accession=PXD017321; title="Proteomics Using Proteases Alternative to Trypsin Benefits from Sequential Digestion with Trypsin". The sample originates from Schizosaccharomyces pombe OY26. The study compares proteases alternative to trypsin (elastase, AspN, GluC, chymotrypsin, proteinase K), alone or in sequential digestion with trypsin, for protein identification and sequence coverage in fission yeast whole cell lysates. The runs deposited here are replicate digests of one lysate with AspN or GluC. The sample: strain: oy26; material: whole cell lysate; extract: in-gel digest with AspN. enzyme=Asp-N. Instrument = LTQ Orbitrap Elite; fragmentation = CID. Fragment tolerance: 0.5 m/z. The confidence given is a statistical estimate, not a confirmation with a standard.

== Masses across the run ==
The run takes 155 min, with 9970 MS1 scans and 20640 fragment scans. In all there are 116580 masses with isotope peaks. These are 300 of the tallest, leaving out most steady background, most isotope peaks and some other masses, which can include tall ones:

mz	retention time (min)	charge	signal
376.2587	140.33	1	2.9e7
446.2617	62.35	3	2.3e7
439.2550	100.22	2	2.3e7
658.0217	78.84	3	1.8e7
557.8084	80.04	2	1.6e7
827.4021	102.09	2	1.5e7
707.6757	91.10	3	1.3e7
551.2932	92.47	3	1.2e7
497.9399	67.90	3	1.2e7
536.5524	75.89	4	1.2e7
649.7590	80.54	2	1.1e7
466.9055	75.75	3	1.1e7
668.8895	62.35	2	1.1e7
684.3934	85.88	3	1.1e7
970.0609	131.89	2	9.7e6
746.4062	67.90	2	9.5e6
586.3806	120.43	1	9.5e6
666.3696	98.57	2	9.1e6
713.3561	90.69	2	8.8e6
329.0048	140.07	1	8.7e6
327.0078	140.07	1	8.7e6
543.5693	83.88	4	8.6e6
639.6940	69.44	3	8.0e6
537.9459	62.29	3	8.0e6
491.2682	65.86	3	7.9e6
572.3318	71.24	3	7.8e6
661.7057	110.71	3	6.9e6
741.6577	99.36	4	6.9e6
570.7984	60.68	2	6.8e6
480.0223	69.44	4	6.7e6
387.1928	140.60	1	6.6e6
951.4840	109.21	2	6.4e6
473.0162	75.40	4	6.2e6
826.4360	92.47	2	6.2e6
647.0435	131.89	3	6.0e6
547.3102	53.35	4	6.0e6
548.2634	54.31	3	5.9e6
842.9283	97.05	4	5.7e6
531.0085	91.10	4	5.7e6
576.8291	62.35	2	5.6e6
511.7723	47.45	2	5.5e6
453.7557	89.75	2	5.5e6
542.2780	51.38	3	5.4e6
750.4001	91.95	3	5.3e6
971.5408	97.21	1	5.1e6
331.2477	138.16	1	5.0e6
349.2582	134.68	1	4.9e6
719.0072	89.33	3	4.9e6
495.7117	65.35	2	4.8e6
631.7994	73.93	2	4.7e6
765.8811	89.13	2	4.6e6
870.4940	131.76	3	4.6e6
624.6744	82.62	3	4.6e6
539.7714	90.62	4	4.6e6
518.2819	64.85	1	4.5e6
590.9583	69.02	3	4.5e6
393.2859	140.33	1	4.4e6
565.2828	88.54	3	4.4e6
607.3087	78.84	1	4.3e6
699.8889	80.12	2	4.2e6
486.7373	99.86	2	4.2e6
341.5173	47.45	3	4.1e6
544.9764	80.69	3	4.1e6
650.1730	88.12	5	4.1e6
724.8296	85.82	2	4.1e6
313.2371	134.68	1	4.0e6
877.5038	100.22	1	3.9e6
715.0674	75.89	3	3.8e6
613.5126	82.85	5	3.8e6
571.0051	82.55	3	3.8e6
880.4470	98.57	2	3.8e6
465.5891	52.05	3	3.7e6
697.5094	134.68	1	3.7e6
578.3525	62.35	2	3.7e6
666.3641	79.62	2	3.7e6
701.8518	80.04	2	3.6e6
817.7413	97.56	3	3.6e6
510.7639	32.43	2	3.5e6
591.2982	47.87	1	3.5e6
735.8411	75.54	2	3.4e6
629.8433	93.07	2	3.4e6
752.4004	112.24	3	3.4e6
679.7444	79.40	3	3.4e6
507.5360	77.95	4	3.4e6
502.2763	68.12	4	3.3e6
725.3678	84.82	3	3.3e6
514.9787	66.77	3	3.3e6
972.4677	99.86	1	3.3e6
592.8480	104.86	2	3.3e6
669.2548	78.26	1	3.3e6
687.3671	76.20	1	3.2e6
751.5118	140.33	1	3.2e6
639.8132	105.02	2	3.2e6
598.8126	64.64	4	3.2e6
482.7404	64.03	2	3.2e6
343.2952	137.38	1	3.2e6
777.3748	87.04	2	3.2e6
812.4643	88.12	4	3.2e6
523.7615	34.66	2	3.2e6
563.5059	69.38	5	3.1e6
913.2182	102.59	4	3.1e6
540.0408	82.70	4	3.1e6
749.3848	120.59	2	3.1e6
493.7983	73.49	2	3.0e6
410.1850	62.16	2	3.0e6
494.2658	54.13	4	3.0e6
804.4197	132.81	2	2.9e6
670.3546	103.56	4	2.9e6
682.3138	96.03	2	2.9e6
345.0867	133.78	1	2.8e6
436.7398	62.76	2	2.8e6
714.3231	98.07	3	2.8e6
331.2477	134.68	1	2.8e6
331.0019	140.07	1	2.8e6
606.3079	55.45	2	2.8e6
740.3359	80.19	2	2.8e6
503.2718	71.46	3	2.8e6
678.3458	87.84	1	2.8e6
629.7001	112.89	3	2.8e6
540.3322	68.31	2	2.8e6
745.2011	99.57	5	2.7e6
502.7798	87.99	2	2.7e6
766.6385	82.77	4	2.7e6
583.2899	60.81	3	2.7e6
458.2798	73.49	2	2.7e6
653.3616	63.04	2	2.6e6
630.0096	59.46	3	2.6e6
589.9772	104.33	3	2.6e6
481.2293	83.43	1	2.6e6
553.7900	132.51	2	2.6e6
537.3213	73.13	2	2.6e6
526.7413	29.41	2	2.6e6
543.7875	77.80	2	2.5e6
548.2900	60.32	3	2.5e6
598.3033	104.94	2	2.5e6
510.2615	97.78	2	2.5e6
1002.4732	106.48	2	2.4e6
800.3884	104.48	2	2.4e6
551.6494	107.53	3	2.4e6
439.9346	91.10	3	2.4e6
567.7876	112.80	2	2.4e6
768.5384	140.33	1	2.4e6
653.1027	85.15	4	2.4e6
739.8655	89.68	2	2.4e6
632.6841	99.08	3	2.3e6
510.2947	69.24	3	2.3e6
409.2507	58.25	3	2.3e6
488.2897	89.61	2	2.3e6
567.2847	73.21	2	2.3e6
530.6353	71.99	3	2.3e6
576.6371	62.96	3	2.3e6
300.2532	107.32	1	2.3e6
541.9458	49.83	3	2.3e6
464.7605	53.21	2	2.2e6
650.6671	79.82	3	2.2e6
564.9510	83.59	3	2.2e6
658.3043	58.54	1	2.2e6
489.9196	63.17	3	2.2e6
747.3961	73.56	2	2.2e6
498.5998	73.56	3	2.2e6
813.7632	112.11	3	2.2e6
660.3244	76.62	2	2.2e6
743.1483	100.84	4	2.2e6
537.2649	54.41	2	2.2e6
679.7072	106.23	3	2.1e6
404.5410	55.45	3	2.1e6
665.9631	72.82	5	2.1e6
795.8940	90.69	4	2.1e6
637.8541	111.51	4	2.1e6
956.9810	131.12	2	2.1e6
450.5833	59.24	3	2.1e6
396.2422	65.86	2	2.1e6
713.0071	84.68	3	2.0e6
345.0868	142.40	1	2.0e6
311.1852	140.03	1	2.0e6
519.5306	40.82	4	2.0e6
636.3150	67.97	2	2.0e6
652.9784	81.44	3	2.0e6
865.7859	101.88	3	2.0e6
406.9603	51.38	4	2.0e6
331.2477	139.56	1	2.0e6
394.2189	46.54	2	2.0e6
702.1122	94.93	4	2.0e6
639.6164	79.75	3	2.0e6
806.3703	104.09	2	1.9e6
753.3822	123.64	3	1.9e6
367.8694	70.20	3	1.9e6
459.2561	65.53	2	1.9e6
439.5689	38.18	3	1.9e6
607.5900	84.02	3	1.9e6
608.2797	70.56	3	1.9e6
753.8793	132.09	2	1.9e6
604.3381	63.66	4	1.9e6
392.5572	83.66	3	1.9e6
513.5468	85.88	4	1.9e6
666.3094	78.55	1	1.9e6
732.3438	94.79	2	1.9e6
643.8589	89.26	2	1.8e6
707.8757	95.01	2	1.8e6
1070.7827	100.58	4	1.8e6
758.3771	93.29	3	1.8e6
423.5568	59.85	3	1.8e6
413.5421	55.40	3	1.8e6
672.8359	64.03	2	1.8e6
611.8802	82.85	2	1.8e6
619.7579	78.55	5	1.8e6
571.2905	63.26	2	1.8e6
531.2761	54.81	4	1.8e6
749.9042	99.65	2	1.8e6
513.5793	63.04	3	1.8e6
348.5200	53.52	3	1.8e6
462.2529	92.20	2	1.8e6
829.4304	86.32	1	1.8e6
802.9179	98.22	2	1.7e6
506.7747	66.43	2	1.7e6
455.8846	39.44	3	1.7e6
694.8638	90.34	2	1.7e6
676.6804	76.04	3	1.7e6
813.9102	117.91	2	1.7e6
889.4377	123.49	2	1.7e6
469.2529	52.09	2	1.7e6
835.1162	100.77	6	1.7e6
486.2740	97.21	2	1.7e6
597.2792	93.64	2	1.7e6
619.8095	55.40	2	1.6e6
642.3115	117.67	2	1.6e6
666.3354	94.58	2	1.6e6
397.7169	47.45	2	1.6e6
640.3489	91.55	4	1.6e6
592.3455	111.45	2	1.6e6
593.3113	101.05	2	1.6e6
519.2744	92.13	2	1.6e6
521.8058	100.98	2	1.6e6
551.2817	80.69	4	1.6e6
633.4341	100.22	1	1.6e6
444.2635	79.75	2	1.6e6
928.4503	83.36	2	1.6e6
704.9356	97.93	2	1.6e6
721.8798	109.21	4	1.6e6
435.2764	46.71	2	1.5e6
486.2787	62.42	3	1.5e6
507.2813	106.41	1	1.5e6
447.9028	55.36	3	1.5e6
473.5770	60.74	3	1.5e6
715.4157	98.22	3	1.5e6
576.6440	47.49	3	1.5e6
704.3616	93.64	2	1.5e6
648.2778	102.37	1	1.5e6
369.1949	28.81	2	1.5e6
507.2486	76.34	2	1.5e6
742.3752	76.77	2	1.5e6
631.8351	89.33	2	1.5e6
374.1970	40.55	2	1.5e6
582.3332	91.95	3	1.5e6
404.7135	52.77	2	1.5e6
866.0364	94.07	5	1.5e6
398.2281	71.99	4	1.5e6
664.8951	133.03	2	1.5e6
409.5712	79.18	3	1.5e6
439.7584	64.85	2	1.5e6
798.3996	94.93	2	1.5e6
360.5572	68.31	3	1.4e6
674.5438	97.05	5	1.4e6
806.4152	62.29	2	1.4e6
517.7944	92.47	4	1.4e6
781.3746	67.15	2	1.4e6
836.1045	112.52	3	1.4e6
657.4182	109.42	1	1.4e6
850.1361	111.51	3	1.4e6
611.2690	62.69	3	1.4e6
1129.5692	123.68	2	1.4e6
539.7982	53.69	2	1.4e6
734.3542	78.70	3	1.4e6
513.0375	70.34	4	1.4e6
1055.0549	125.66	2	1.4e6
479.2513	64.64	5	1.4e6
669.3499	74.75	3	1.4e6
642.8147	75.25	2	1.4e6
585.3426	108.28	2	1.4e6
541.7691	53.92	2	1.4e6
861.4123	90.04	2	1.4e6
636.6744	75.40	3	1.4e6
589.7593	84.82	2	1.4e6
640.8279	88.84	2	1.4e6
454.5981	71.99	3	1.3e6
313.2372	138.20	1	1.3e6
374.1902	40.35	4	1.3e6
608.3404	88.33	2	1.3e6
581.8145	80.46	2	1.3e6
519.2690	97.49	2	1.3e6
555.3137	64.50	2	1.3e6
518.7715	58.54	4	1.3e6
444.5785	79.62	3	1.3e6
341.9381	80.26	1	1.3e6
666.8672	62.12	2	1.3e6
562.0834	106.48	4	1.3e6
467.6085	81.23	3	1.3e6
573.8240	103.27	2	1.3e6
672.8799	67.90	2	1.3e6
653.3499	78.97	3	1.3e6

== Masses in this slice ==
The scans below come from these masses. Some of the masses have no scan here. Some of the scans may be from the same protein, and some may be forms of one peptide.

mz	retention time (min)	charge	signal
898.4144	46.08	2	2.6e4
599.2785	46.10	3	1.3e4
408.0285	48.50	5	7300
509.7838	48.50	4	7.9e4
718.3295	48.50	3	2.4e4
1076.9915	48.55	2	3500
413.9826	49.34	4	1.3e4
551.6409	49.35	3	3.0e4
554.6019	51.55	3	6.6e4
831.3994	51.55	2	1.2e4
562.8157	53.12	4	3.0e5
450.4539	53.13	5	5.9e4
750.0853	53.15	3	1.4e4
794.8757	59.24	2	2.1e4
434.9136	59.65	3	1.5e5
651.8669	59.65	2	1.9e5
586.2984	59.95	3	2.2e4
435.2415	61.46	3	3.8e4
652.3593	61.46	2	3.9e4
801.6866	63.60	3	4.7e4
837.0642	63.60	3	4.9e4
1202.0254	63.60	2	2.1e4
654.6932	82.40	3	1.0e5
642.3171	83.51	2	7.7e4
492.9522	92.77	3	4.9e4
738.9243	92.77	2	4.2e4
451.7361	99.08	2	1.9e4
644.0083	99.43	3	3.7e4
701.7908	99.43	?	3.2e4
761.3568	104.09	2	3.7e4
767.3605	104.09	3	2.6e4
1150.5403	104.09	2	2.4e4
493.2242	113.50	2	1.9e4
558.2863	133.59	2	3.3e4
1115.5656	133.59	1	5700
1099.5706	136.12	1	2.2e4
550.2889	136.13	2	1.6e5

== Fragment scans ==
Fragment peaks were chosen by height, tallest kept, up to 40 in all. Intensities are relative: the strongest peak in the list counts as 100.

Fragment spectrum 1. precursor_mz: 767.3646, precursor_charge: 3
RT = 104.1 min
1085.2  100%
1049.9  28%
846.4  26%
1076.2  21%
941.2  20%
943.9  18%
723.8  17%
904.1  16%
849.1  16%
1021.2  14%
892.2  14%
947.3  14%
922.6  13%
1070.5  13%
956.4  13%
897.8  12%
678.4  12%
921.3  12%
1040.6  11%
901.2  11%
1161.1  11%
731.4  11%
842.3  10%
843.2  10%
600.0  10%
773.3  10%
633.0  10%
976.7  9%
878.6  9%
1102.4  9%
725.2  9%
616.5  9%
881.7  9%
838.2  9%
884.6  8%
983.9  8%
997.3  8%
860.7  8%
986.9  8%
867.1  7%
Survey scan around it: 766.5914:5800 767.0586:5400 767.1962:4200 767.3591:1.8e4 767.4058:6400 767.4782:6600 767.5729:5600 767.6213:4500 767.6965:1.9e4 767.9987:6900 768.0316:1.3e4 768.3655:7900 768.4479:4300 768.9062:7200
Sequence: DSPNPDFPTVKFPNPEEEGAL
Conf.: 99%
Fragment ions:
1102.4 y10
838.2 y15 2+
943.9 y17 2+
773.3 b7
1070.5 b10
600.0 b11 2+
892.2 b16 2+
956.4 b17 2+
1021.2 b18 2+
1085.2 b20 2+
1040.6 b19-H2O 2+ or y19-H2O 2+
1049.9 y19 2+ or b19 2+

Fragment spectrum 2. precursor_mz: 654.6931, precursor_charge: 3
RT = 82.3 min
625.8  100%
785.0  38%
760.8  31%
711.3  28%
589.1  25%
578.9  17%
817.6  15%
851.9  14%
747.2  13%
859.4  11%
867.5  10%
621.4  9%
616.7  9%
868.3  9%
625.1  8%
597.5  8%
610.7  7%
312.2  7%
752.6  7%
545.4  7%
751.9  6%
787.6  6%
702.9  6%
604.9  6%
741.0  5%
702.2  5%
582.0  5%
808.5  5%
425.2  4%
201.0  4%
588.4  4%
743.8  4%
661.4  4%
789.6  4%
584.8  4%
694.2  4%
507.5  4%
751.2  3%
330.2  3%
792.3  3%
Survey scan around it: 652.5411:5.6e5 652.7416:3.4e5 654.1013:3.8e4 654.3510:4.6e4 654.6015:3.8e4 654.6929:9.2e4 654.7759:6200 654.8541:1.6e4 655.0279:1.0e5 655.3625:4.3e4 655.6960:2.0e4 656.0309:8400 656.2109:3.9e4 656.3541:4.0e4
Sequence: DLTLVVKSAVFREDKQN
Conf.: 99%
Fragment ions:
789.6 y6
597.5 y10 2+
661.4 y11 2+
711.3 y12 2+
760.8 y13 2+
867.5 y15 2+
616.7 y16 3+
330.2 b3
787.6 b14 2+
851.9 b15 2+
312.2 b3-H2O
425.2 b4-H2O

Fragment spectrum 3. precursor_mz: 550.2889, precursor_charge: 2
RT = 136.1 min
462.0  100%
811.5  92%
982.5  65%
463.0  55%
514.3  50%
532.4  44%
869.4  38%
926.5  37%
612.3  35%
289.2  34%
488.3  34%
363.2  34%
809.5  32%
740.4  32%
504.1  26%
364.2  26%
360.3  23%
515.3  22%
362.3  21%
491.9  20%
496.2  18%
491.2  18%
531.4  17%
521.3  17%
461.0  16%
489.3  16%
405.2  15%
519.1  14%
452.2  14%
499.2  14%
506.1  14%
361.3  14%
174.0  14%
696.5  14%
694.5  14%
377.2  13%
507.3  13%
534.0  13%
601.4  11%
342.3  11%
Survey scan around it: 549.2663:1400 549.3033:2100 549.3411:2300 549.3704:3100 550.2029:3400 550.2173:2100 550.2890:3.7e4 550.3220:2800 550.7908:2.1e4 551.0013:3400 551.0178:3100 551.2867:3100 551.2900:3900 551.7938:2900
Sequence: [+42.0106]-MDPILQELV
Conf.: 99%
Fragment ions:
360.3 y3
488.3 y4
601.4 y5
811.5 y7
926.5 y8
174.0 b1
289.2 b2
499.2 b4
612.3 b5
740.4 b6
869.4 b7
982.5 b8

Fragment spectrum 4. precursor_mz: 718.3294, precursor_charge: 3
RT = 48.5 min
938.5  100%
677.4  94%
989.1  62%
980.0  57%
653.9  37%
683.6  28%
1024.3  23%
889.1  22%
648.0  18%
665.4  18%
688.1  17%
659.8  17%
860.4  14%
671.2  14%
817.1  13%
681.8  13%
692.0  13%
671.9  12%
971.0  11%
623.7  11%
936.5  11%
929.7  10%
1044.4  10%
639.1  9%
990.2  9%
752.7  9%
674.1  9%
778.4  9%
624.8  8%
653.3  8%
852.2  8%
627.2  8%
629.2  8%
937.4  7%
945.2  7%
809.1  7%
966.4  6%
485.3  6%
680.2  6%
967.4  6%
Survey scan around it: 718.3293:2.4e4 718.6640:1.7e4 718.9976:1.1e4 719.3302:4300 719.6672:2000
Sequence: DSTEPKASEVDSEEKSGVTAS
Conf.: 99%
Fragment ions:
778.4 y8
945.2 b9
1044.4 b10
623.7 b12 2+
752.7 b14 2+
817.1 b15 2+
860.4 b16 2+
889.1 b17 2+
938.5 b18 2+
989.1 b19 2+
659.8 b19 3+
1024.3 b20 2+
683.6 b20 3+
980.0 b19-H2O 2+

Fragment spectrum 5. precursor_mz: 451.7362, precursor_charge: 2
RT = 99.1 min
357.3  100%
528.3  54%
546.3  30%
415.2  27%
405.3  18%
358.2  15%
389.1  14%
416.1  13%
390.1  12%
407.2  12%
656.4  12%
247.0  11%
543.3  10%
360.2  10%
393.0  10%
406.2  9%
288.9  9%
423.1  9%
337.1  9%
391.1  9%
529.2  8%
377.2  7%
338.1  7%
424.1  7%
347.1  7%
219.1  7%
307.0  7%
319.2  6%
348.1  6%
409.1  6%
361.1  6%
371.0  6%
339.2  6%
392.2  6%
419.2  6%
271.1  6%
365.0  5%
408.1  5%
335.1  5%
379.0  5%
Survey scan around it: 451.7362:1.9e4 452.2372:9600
Sequence: DMISVPLQ
Conf.: 90%
Fragment ions:
357.3 y3
543.3 y5
656.4 y6
247.0 b2
360.2 b3
546.3 b5
528.3 b5-H2O
219.1 a2
419.2 a4
358.2 y3 M+1
529.2 b5-H2O M+1

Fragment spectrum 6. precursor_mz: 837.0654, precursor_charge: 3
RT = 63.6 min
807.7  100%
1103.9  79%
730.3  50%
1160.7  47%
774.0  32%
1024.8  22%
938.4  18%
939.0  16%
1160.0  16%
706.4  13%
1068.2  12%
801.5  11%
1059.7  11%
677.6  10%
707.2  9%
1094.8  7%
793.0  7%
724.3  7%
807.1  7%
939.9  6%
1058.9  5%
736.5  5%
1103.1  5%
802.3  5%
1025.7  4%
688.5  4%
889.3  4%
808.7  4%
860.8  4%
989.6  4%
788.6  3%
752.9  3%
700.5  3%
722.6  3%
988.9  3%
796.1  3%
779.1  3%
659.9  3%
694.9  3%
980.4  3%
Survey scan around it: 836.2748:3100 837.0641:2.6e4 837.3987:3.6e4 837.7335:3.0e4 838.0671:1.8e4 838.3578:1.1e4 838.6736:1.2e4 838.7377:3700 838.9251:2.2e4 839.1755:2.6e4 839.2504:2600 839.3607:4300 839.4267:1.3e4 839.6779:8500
Against scan 4, the neutral mass is about 356.21 Da heavier. Recurring here: scan 4's b14 2+, b18 2+ and b20 2+.
Sequence: DSTEPKASEVDSEEKSGVTASAITA
Conf.: 90%
Fragment ions:
688.5 b13 2+
752.9 b14 2+
938.4 b18 2+
1024.8 b20 2+
1068.2 b21 2+
1160.0 b23 2+
774.0 b23 3+ or y16-H2O 2+
807.7 b24 3+ or b15-H2O 2+
1103.9 y22 2+ or b22 2+

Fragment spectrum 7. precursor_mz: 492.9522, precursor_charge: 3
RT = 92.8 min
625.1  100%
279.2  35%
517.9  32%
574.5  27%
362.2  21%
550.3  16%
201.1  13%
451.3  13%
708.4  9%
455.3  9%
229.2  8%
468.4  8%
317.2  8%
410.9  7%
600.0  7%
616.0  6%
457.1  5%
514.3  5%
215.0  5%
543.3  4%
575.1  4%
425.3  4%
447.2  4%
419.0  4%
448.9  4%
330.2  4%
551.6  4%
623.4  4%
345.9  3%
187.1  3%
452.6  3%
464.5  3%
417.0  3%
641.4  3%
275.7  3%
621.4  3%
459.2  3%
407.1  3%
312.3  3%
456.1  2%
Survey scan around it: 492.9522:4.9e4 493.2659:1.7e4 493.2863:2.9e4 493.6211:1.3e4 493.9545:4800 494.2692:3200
Compared with scan 2, this peptide measures about 485.22 Da lighter. Shared peaks include scan 2's b3. Shifted by that mass, divided by the ion's charge: scan 2's y11 2+ to 419.0 (y7 2+ here), y12 2+ to 468.4 (y8 2+ here), y13 2+ to 517.9 (y9 2+ here), y15 2+ to 625.1 (y11 2+ here).
Sequence: DLTLVVKSAVFRE
Conf.: 99%
Fragment ions:
451.3 y3
550.3 y4
621.4 y5
708.4 y6
419.0 y7 2+
468.4 y8 2+
517.9 y9 2+
574.5 y10 2+
625.1 y11 2+
229.2 b2
330.2 b3
641.4 b6
464.5 b9 2+
425.3 b4-H2O
201.1 a2

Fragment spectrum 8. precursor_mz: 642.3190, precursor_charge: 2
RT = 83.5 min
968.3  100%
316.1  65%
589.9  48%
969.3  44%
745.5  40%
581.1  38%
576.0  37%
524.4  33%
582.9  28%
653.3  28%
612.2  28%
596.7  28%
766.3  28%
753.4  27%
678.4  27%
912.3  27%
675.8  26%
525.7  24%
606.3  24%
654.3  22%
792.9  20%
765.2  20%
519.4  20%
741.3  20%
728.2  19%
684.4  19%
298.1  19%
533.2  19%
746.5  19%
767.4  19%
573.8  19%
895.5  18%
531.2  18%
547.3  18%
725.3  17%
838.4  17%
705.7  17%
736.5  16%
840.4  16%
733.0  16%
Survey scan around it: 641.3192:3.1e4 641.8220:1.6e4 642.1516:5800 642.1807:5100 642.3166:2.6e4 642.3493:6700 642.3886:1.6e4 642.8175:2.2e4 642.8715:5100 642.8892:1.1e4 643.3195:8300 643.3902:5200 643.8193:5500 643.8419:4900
Sequence: DQKFSFSGAPLS
Conf.: 99%
Fragment ions:
316.1 y3
531.2 y6
678.4 y7
765.2 y8
912.3 y9
519.4 b4
606.3 b5
753.4 b6
840.4 b7
968.3 b9
589.9 b11 2+
298.1 y3-H2O
969.3 b9 M+1

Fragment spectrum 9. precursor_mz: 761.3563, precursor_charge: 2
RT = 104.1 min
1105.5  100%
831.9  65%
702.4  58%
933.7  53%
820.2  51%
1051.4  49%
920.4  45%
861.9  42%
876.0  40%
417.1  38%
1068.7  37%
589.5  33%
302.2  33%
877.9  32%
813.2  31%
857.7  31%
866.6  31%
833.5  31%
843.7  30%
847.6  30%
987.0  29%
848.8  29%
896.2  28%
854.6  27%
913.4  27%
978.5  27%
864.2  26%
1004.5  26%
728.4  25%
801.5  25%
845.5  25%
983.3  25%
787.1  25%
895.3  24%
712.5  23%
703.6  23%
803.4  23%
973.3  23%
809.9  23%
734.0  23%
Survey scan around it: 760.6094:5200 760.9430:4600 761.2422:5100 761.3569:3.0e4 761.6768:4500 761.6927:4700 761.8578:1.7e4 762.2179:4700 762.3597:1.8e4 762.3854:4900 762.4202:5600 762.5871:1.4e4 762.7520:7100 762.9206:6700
Sequence: DANGISYVLATDPDA
Conf.: 99%
Fragment ions:
302.2 y3
417.1 y4
589.5 y6
702.4 y7
801.5 y8
1051.4 y10
820.2 b8
933.7 b9
1004.5 b10
1105.5 b11
803.4 b8-NH3
703.6 y7 M+1

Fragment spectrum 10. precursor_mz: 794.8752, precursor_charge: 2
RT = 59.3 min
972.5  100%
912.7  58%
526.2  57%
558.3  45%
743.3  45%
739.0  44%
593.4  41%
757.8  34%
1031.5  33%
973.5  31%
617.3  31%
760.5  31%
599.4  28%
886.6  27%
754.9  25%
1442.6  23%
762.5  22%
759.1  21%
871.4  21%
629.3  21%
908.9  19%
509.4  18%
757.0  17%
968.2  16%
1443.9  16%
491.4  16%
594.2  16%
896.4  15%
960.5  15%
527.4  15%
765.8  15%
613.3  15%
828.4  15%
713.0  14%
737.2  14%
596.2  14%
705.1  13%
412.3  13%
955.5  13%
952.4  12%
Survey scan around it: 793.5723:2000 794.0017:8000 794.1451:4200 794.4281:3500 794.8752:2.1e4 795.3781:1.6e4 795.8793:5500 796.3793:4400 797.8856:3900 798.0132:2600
Sequence: SAEETVTQNAPNTVQ
Conf.: 90%
Fragment ions:
558.3 y5
629.3 y6
743.3 y7
871.4 y8
972.5 y9
617.3 b6
960.5 b9
1031.5 b10
1442.6 b14
955.5 y9-NH3
828.4 b8-H2O
973.5 y9 M+1

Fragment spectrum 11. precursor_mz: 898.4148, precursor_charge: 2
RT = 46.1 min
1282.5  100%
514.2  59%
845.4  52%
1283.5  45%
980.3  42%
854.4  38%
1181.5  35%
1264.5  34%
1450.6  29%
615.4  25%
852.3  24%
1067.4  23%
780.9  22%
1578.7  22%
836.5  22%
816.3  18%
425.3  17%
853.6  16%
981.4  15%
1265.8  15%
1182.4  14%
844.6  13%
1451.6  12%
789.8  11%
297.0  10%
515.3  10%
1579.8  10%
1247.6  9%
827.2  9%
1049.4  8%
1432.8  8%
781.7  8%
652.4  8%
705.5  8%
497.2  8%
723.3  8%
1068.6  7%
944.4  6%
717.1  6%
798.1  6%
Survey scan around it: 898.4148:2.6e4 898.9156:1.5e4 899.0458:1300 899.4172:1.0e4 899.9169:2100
Sequence: DAAVHASAEQSNTPAQQA
Conf.: 99%
Fragment ions:
514.2 y5
615.4 y6
816.3 y8
944.4 y9
652.4 b7
723.3 b8
852.3 b9
980.3 b10
1067.4 b11
1181.5 b12
1282.5 b13
1450.6 b15
1578.7 b16
789.8 b16 2+
497.2 y5-NH3
798.1 y8-H2O
1049.4 b11-H2O
1264.5 b13-H2O
515.3 y5 M+1
981.4 b10 M+1
1068.6 b11 M+1
1182.4 b12 M+1
1283.5 b13 M+1
1451.6 b15 M+1
1579.8 b16 M+1

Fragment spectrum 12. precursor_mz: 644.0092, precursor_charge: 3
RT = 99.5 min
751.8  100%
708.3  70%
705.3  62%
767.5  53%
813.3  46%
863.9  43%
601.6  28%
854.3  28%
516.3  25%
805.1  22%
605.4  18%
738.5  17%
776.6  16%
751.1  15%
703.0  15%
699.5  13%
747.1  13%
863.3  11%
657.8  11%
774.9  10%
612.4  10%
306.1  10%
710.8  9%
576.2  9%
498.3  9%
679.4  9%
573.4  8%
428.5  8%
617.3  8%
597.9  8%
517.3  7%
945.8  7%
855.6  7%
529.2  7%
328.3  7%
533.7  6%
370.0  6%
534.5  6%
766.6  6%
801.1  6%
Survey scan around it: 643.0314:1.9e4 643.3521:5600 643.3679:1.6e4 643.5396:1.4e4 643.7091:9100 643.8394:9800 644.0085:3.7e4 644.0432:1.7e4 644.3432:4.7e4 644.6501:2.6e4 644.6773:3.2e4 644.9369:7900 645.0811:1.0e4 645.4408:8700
Sequence: DKGIAAC[+57.0215]IEKNLTPITW
Conf.: 90%
Fragment ions:
306.1 y2
516.3 y4
617.3 y5
657.8 b12 2+
708.3 b13 2+
813.3 b15 2+
863.9 b16 2+
576.2 b16 3+
498.3 y4-H2O
517.3 y4 M+1

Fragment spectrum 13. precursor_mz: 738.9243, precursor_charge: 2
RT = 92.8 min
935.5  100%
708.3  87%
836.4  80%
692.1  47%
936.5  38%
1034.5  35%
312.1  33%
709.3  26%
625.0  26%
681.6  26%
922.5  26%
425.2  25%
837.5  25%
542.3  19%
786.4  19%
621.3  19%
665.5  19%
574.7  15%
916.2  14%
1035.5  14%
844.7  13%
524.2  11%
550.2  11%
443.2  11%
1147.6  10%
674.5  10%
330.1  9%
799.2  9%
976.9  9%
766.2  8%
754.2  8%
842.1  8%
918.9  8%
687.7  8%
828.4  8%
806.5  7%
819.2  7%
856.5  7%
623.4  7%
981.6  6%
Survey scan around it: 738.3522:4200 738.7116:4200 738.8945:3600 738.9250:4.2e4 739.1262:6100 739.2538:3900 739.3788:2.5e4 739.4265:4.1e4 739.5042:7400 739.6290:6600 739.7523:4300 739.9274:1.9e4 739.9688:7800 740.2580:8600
The same neutral mass as scan 7, in a different charge state and at about the same time. Recurring here: scan 7's b3, y4, y5, y6 and y11 2+.
Sequence: DLTLVVKSAVFRE
Conf.: 99%
Fragment ions:
550.2 y4
621.3 y5
708.3 y6
836.4 y7
935.5 y8
1034.5 y9
1147.6 y10
625.0 y11 2+
681.6 y12 2+
330.1 b3
443.2 b4
542.3 b5
856.5 b8
665.5 b12 2+
312.1 b3-H2O
425.2 b4-H2O
524.2 b5-H2O
623.4 b6-H2O
828.4 a8
709.3 y6 M+1
837.5 y7 M+1
936.5 y8 M+1
1035.5 y9 M+1

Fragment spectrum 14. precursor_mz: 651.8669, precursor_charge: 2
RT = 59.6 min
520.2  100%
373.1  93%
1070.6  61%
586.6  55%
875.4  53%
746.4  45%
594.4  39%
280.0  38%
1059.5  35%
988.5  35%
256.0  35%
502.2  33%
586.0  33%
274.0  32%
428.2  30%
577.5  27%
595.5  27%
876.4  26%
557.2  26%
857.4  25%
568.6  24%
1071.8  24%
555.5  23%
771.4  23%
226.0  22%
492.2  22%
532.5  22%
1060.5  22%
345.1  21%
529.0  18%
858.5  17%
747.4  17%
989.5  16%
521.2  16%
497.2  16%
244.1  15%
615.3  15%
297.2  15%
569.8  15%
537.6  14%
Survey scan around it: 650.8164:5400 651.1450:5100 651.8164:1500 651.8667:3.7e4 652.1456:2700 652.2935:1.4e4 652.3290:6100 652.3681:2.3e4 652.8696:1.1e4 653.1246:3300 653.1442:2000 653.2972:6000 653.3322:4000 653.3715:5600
Sequence: DKAIETLNGKTL
Conf.: 99%
Fragment ions:
746.4 y7
875.4 y8
988.5 y9
1059.5 y10
594.4 y11 2+
244.1 b2
428.2 b4
557.2 b5
771.4 b7
1070.6 b10
226.0 b2-H2O
297.2 b3-H2O
857.4 y8-H2O or a8
747.4 y7 M+1
876.4 y8 M+1
989.5 y9 M+1
1060.5 y10 M+1

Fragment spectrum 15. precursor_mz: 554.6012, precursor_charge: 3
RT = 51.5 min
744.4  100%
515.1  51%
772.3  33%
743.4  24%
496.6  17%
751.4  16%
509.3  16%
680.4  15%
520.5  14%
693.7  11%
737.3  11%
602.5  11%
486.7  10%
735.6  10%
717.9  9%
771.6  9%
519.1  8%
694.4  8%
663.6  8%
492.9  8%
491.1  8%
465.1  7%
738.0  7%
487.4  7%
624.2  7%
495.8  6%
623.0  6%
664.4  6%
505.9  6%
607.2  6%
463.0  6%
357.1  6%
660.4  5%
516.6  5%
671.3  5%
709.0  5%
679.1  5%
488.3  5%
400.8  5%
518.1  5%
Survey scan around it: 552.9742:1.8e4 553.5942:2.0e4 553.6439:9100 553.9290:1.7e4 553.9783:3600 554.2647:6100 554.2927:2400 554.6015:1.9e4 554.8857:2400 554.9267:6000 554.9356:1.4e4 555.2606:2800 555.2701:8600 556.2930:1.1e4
Sequence: DQSRAIEEMNGKQVG
Conf.: 99%
Fragment ions:
602.5 y6
671.3 b6
400.8 b7 2+
680.4 b12 2+
744.4 b13 2+

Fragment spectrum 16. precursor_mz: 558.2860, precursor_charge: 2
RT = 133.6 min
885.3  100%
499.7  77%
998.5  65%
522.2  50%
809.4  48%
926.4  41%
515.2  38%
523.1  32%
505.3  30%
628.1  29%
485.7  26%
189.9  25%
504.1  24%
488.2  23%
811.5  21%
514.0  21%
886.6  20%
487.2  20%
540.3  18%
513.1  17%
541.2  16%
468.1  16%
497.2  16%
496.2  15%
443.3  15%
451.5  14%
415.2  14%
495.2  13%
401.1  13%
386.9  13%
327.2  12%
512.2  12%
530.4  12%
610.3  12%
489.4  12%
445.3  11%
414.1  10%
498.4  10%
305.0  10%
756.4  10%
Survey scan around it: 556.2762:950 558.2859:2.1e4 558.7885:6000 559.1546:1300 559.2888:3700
Compared with scan 3, the neutral mass is about 15.99 Da heavier. The peaks in common include that scan's y4, y7 and y8. Moved by the same mass: that scan's b1 to 189.9, b2 to 305.0, b4 to 515.2, b5 to 628.1, b6 to 756.4.
Sequence: [+42.0106]-M[+15.9949]DPILQELV
Conf.: 99%
Fragment ions:
488.2 y4
811.5 y7
926.4 y8
189.9 b1
305.0 b2
515.2 b4
628.1 b5
756.4 b6
885.3 b7
998.5 b8
497.2 b4-H2O
610.3 b5-H2O
487.2 a4

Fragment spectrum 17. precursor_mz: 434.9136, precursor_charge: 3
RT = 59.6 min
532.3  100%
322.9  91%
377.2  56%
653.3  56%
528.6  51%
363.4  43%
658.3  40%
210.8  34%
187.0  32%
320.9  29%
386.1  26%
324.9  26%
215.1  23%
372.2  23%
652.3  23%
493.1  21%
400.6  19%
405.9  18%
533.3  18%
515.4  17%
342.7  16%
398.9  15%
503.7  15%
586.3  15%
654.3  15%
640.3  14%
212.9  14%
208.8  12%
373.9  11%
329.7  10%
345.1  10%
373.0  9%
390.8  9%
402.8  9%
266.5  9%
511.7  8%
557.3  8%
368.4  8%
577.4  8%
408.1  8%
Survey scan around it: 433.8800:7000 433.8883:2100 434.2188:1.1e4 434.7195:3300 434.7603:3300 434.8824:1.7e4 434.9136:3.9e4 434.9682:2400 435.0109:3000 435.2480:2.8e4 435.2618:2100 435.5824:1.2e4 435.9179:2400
Sequence: DKAIETLNGKTL
Conf.: 90%
Fragment ions:
532.3 y5
373.9 y7 2+
557.3 b5
658.3 b6
329.7 b6 2+
386.1 b7 2+
586.3 b11 2+
377.2 b7-H2O 2+
215.1 y2-H2O or b4 2+
533.3 y5 M+1

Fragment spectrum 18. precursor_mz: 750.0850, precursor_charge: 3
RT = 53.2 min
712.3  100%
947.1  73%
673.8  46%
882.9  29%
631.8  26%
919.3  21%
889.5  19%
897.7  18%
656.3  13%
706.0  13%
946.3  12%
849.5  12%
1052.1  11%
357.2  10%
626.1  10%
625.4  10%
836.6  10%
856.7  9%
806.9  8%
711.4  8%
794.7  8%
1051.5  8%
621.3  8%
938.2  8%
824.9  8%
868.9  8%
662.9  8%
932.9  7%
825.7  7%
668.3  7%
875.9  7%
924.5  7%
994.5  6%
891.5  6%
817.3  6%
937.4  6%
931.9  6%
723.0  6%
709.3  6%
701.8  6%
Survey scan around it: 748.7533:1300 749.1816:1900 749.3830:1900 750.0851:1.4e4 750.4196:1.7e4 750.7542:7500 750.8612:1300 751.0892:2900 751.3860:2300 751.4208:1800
Sequence: DDREIVVQKARPVQEQPIK
Conf.: 90%
Fragment ions:
357.2 y3
931.9 y16 2+
673.8 y17 3+
656.3 b11 2+
882.9 b15 2+
1051.5 b18 2+
711.4 y12 2+ or b6-NH3

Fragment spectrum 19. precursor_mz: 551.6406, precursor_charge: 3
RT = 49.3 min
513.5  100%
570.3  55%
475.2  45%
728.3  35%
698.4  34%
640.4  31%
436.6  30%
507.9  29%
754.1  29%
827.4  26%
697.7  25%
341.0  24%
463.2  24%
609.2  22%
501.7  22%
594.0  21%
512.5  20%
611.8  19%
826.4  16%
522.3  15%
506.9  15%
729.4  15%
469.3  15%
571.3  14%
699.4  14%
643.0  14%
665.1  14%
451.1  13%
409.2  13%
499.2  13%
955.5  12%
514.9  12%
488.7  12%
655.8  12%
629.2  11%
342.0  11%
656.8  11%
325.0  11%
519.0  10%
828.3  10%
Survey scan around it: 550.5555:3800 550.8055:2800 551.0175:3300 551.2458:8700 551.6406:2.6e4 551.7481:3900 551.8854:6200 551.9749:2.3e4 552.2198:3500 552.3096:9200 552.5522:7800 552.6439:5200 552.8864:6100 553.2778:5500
Sequence: DDREIVVQKARPVQ
Conf.: 99%
Fragment ions:
499.2 y4
570.3 y5
698.4 y6
826.4 y7
463.2 y8 2+
475.2 y12 3+
629.2 b5
728.3 b6
827.4 b7
955.5 b8
655.8 b11 2+
754.1 b13 2+
571.3 y5 M+1
699.4 y6 M+1
729.4 b6 M+1
828.3 b7 M+1

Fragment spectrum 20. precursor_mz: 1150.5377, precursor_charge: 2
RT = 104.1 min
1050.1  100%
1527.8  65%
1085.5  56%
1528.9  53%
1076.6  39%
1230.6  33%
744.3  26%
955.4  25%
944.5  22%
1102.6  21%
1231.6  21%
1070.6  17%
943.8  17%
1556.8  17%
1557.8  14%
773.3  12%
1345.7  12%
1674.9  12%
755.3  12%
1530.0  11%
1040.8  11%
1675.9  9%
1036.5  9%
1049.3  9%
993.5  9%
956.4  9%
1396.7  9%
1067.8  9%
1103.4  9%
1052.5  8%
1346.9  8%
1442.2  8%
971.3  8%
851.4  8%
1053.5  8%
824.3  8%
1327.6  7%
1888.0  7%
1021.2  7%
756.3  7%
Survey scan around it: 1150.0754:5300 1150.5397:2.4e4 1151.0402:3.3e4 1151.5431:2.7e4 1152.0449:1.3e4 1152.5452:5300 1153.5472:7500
The same neutral mass as scan 1, at another charge and at about the same time. Recurring here: that scan's b7, b10, b18 2+ and y10.
Sequence: DSPNPDFPTVKFPNPEEEGAL
Conf.: 99%
Fragment ions:
744.3 y7
955.4 y9
1102.6 y10
1230.6 y11
1527.8 y14
1674.9 y15
773.3 b7
971.3 b9
1070.6 b10
1345.7 b12
1556.8 b14
1021.2 b18 2+
755.3 b7-H2O
1052.5 b10-H2O
1327.6 b12-H2O
956.4 y9 M+1
1103.4 y10 M+1
1231.6 y11 M+1
1346.9 b12 M+1
1528.9 y14 M+1
1557.8 b14 M+1
1675.9 y15 M+1

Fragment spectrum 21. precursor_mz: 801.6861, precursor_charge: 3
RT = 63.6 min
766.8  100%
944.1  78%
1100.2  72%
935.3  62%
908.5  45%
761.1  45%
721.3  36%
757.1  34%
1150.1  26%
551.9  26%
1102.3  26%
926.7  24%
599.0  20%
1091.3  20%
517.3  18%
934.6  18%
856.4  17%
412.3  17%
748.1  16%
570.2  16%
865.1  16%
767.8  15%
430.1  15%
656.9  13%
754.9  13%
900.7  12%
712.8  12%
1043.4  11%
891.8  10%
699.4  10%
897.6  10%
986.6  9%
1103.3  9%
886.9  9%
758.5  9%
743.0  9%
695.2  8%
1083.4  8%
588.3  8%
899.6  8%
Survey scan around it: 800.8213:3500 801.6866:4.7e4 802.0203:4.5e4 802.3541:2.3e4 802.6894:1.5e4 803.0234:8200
Sequence: DENEKNENEPIEASESAPTNVS
Conf.: 90%
Fragment ions:
517.3 y5
588.3 y6
430.1 b7 2+
1102.3 b9
551.9 b9 2+
656.9 b11 2+
721.3 b12 2+
757.1 b13 2+
865.1 b15 2+
908.5 b16 2+
944.1 b17 2+
1043.4 b19 2+
1100.2 b20 2+
570.2 y6-H2O
899.6 b16-H2O 2+
1103.3 b9 M+1

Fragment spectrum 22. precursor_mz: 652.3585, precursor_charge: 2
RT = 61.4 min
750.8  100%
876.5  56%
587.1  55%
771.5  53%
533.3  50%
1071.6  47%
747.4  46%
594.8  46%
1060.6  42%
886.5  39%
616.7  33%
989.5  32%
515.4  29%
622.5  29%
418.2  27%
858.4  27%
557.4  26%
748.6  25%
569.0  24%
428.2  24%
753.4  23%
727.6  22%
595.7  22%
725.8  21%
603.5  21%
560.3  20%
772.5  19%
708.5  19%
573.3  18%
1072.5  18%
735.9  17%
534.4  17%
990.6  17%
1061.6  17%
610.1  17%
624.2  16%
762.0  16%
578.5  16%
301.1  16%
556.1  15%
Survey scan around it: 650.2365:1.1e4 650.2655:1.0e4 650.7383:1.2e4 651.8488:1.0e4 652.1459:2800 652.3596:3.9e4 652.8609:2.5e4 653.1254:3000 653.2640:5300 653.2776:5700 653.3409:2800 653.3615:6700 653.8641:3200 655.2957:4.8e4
Against scan 14, the neutral mass is about 0.98 Da heavier. The peaks in common include scan 14's b4, b5, b7 and y11 2+.
Sequence: DKAIETLN[+0.9840]GKTL
Conf.: 99%
Fragment ions:
418.2 y4
533.3 y5
747.4 y7
876.5 y8
989.5 y9
1060.6 y10
594.8 y11 2+
428.2 b4
557.4 b5
771.5 b7
886.5 b8
1071.6 b10
587.1 b11 2+
515.4 y5-H2O
753.4 b7-H2O
858.4 y8-H2O or a8
534.4 y5 M+1
748.6 y7 M+1
772.5 b7 M+1
990.6 y9 M+1
1061.6 y10 M+1
1072.5 b10 M+1

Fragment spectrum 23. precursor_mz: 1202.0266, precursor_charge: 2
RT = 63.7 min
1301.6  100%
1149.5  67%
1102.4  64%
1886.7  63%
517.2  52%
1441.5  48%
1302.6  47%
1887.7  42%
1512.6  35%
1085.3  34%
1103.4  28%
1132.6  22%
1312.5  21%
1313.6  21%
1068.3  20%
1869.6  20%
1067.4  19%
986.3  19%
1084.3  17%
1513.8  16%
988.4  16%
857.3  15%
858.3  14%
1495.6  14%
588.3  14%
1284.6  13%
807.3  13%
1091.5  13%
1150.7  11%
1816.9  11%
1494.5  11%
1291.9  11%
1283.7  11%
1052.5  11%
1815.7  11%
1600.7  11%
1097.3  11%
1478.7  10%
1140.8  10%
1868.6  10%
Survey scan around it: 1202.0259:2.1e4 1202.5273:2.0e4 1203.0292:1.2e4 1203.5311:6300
Same neutral mass as scan 21, at another charge and at about the same time. The peaks in common include that scan's b9, y5 and y6.
Sequence: DENEKNENEPIEASESAPTNVS
Conf.: 90%
Fragment ions:
517.2 y5
588.3 y6
1091.5 y11
1301.6 y13
1102.4 b9
1312.5 b11
1441.5 b12
1512.6 b13
1815.7 b16
1886.7 b17
1149.5 b21 2+
1084.3 b9-H2O
1085.3 b9-NH3
1494.5 b13-H2O
1495.6 b13-NH3
1868.6 b17-H2O
1869.6 b17-NH3
1284.6 y13-NH3 or a11
1103.4 b9 M+1
1302.6 y13 M+1
1313.6 b11 M+1
1513.8 b13 M+1
1816.9 b16 M+1
1887.7 b17 M+1

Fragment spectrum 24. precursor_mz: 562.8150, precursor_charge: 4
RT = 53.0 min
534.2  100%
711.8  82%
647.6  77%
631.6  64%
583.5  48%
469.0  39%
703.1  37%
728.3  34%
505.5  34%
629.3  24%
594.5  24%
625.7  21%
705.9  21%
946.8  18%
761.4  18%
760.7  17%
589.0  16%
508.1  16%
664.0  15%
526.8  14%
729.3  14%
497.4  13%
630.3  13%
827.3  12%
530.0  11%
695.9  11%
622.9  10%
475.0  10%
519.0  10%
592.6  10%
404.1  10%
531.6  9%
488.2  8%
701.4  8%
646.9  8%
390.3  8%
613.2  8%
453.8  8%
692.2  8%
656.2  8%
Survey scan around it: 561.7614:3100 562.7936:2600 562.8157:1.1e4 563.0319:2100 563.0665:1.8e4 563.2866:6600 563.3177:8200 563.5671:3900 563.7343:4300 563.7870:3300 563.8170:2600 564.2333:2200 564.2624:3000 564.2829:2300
Relative to scan 19, this peptide measures about 595.33 Da heavier. The peaks in common include that scan's b5, b6, b7 and b11 2+.
Sequence: DDREIVVQKARPVQEQPIK
Conf.: 99%
Fragment ions:
583.5 y10 2+
647.6 y11 2+
761.4 y13 2+
629.3 b5
728.3 b6
827.3 b7
656.2 b11 2+
946.8 b16 2+
631.6 b16 3+
711.8 y12 2+ or y18 3+
630.3 b5 M+1
729.3 b6 M+1

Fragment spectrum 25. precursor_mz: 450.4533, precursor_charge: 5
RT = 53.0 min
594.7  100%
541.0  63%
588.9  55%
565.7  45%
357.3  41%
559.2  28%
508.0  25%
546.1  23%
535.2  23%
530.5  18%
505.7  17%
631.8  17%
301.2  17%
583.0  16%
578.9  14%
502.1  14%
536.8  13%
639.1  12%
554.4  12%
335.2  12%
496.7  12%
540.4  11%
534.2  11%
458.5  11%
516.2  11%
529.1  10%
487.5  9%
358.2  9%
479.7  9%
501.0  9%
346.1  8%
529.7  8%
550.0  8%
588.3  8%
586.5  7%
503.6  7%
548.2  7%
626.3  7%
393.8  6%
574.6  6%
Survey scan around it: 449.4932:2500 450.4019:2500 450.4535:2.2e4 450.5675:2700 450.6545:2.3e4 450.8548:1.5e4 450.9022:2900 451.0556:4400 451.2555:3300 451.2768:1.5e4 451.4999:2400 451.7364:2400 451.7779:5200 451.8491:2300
Sequence: DDREIVVQKARPVQEQPIK
Conf.: 90%
Fragment ions:
357.3 y3
548.2 y9 2+
541.0 y14 3+
516.2 b4
588.9 b15 3+
358.2 y3 M+1

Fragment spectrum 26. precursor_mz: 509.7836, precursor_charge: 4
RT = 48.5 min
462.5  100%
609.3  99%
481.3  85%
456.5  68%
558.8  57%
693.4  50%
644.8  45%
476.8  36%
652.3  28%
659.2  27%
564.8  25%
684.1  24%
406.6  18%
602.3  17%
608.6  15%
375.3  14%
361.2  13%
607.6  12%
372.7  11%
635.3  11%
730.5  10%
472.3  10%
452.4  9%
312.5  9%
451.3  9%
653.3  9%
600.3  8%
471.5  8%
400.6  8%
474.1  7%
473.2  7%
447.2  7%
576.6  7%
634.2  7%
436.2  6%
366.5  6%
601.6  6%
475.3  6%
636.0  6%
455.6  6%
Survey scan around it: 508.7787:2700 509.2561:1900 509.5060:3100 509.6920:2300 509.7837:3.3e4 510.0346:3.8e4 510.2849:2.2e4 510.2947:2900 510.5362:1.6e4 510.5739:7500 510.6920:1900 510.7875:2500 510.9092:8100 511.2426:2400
Sequence: DTKSGYPATLGSKKITNVR
Conf.: 99%
Fragment ions:
602.3 y5
730.5 y6
558.8 y10 2+
372.7 y10 3+
609.3 y11 2+
693.4 y13 2+
462.5 y13 3+
564.8 y16 3+
607.6 y17 3+
652.3 b6
375.3 b7 2+
634.2 b6-H2O
452.4 b9-H2O 2+
472.3 y4-NH3 or b5-NH3
644.8 y12 2+ or b13-H2O 2+
653.3 b6 M+1

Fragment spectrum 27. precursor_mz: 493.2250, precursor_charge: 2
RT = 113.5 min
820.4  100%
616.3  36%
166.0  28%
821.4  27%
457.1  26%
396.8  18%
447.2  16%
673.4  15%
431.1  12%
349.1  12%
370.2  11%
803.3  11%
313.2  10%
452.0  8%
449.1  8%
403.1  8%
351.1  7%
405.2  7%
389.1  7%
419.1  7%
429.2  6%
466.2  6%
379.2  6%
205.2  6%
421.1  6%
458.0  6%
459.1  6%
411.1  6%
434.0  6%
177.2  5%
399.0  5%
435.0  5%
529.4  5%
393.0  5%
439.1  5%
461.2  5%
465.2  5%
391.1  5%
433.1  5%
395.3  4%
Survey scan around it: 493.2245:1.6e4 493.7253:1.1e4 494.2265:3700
Sequence: DPQFQGFF
Conf.: 90%
Fragment ions:
166.0 y1
370.2 y3
616.3 b5
673.4 b6
820.4 b7
803.3 b7-NH3
313.2 y2 or a3
821.4 b7 M+1

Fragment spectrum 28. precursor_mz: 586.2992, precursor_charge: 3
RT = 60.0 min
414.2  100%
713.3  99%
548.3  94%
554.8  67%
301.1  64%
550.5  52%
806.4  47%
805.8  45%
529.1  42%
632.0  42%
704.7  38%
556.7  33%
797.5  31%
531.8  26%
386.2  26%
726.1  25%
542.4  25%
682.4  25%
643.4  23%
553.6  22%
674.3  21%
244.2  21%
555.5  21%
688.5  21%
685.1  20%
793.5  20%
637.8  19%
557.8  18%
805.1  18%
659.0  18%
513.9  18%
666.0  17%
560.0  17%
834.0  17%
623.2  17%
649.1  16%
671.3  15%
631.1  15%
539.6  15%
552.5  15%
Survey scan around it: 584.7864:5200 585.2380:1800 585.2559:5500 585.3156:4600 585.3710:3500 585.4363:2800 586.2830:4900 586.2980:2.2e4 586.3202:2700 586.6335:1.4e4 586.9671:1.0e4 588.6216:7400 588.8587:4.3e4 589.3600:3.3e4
Sequence: no peptide assigned

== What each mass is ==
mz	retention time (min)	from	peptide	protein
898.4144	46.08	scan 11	DAAVHASAEQSNTPAQQA	tcg1
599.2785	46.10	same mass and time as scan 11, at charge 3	DAAVHASAEQSNTPAQQA	tcg1
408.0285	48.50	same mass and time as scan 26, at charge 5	DTKSGYPATLGSKKITNVR	SPCC1840.05c
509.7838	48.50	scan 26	DTKSGYPATLGSKKITNVR	SPCC1840.05c
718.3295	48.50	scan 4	DSTEPKASEVDSEEKSGVTAS	tcg1
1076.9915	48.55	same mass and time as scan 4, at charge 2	DSTEPKASEVDSEEKSGVTAS	tcg1
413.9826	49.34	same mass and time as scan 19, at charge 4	DDREIVVQKARPVQ	tcg1
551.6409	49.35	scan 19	DDREIVVQKARPVQ	tcg1
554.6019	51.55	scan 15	DQSRAIEEMNGKQVG	tcg1
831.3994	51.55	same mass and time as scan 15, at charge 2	DQSRAIEEMNGKQVG	tcg1
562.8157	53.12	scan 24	DDREIVVQKARPVQEQPIK	tcg1
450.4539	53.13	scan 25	DDREIVVQKARPVQEQPIK	tcg1
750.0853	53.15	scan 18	DDREIVVQKARPVQEQPIK	tcg1
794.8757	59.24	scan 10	SAEETVTQNAPNTVQ	tcg1
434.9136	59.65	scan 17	DKAIETLNGKTL	tcg1
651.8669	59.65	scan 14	DKAIETLNGKTL	tcg1
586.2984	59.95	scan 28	unlabelled	-
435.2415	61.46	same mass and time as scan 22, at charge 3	DKAIETLN[+0.9840]GKTL	tcg1
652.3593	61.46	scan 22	DKAIETLN[+0.9840]GKTL	tcg1
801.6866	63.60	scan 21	DENEKNENEPIEASESAPTNVS	tcg1
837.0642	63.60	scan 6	DSTEPKASEVDSEEKSGVTASAITA	tcg1
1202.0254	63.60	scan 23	DENEKNENEPIEASESAPTNVS	tcg1
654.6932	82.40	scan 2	DLTLVVKSAVFREDKQN	tcg1
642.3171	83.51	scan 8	DQKFSFSGAPLS	SPBC3D6.06c
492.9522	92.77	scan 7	DLTLVVKSAVFRE	tcg1
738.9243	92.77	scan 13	DLTLVVKSAVFRE	tcg1
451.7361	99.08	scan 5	DMISVPLQ	SPCC1840.05c
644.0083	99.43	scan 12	DKGIAAC[+57.0215]IEKNLTPITW	SPCC1840.05c
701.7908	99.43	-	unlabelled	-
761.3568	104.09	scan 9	DANGISYVLATDPDA	SPCC1840.05c
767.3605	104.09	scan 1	DSPNPDFPTVKFPNPEEEGAL	SPCC1840.05c
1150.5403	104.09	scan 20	DSPNPDFPTVKFPNPEEEGAL	SPCC1840.05c
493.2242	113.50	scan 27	DPQFQGFF	SPBC3D6.06c
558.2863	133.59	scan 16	[+42.0106]-M[+15.9949]DPILQELV	SPCC1840.05c
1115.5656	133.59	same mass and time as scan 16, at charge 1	[+42.0106]-M[+15.9949]DPILQELV	SPCC1840.05c
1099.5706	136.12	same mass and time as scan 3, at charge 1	[+42.0106]-MDPILQELV	SPCC1840.05c
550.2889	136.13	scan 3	[+42.0106]-MDPILQELV	SPCC1840.05c

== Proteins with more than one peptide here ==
- Scans 1, 3, 5, 9, 12, 16, 20 and 26: 6 peptides of Probable phosphoribomutase (SPCC1840.05c, O74478). These scans cover residues 1-9, 173-189, 259-287, 295-309 and 481-499 of its 587 residues.
- Scans 2, 4, 6, 7, 10, 11, 13, 14, 15, 17, 18, 19, 21, 22, 23, 24 and 25: 11 peptides of Single-stranded TG1-3 DNA-binding protein (tcg1, Q9HEQ9). These scans cover residues 3-17, 25-42, 104-134 and 271-349 of its 349 residues.
- Scans 8 and 27: 2 peptides of Ribose-phosphate pyrophosphokinase 5 (SPBC3D6.06c, P87171). These scans cover residues 99-110 and 155-162 of its 341 residues.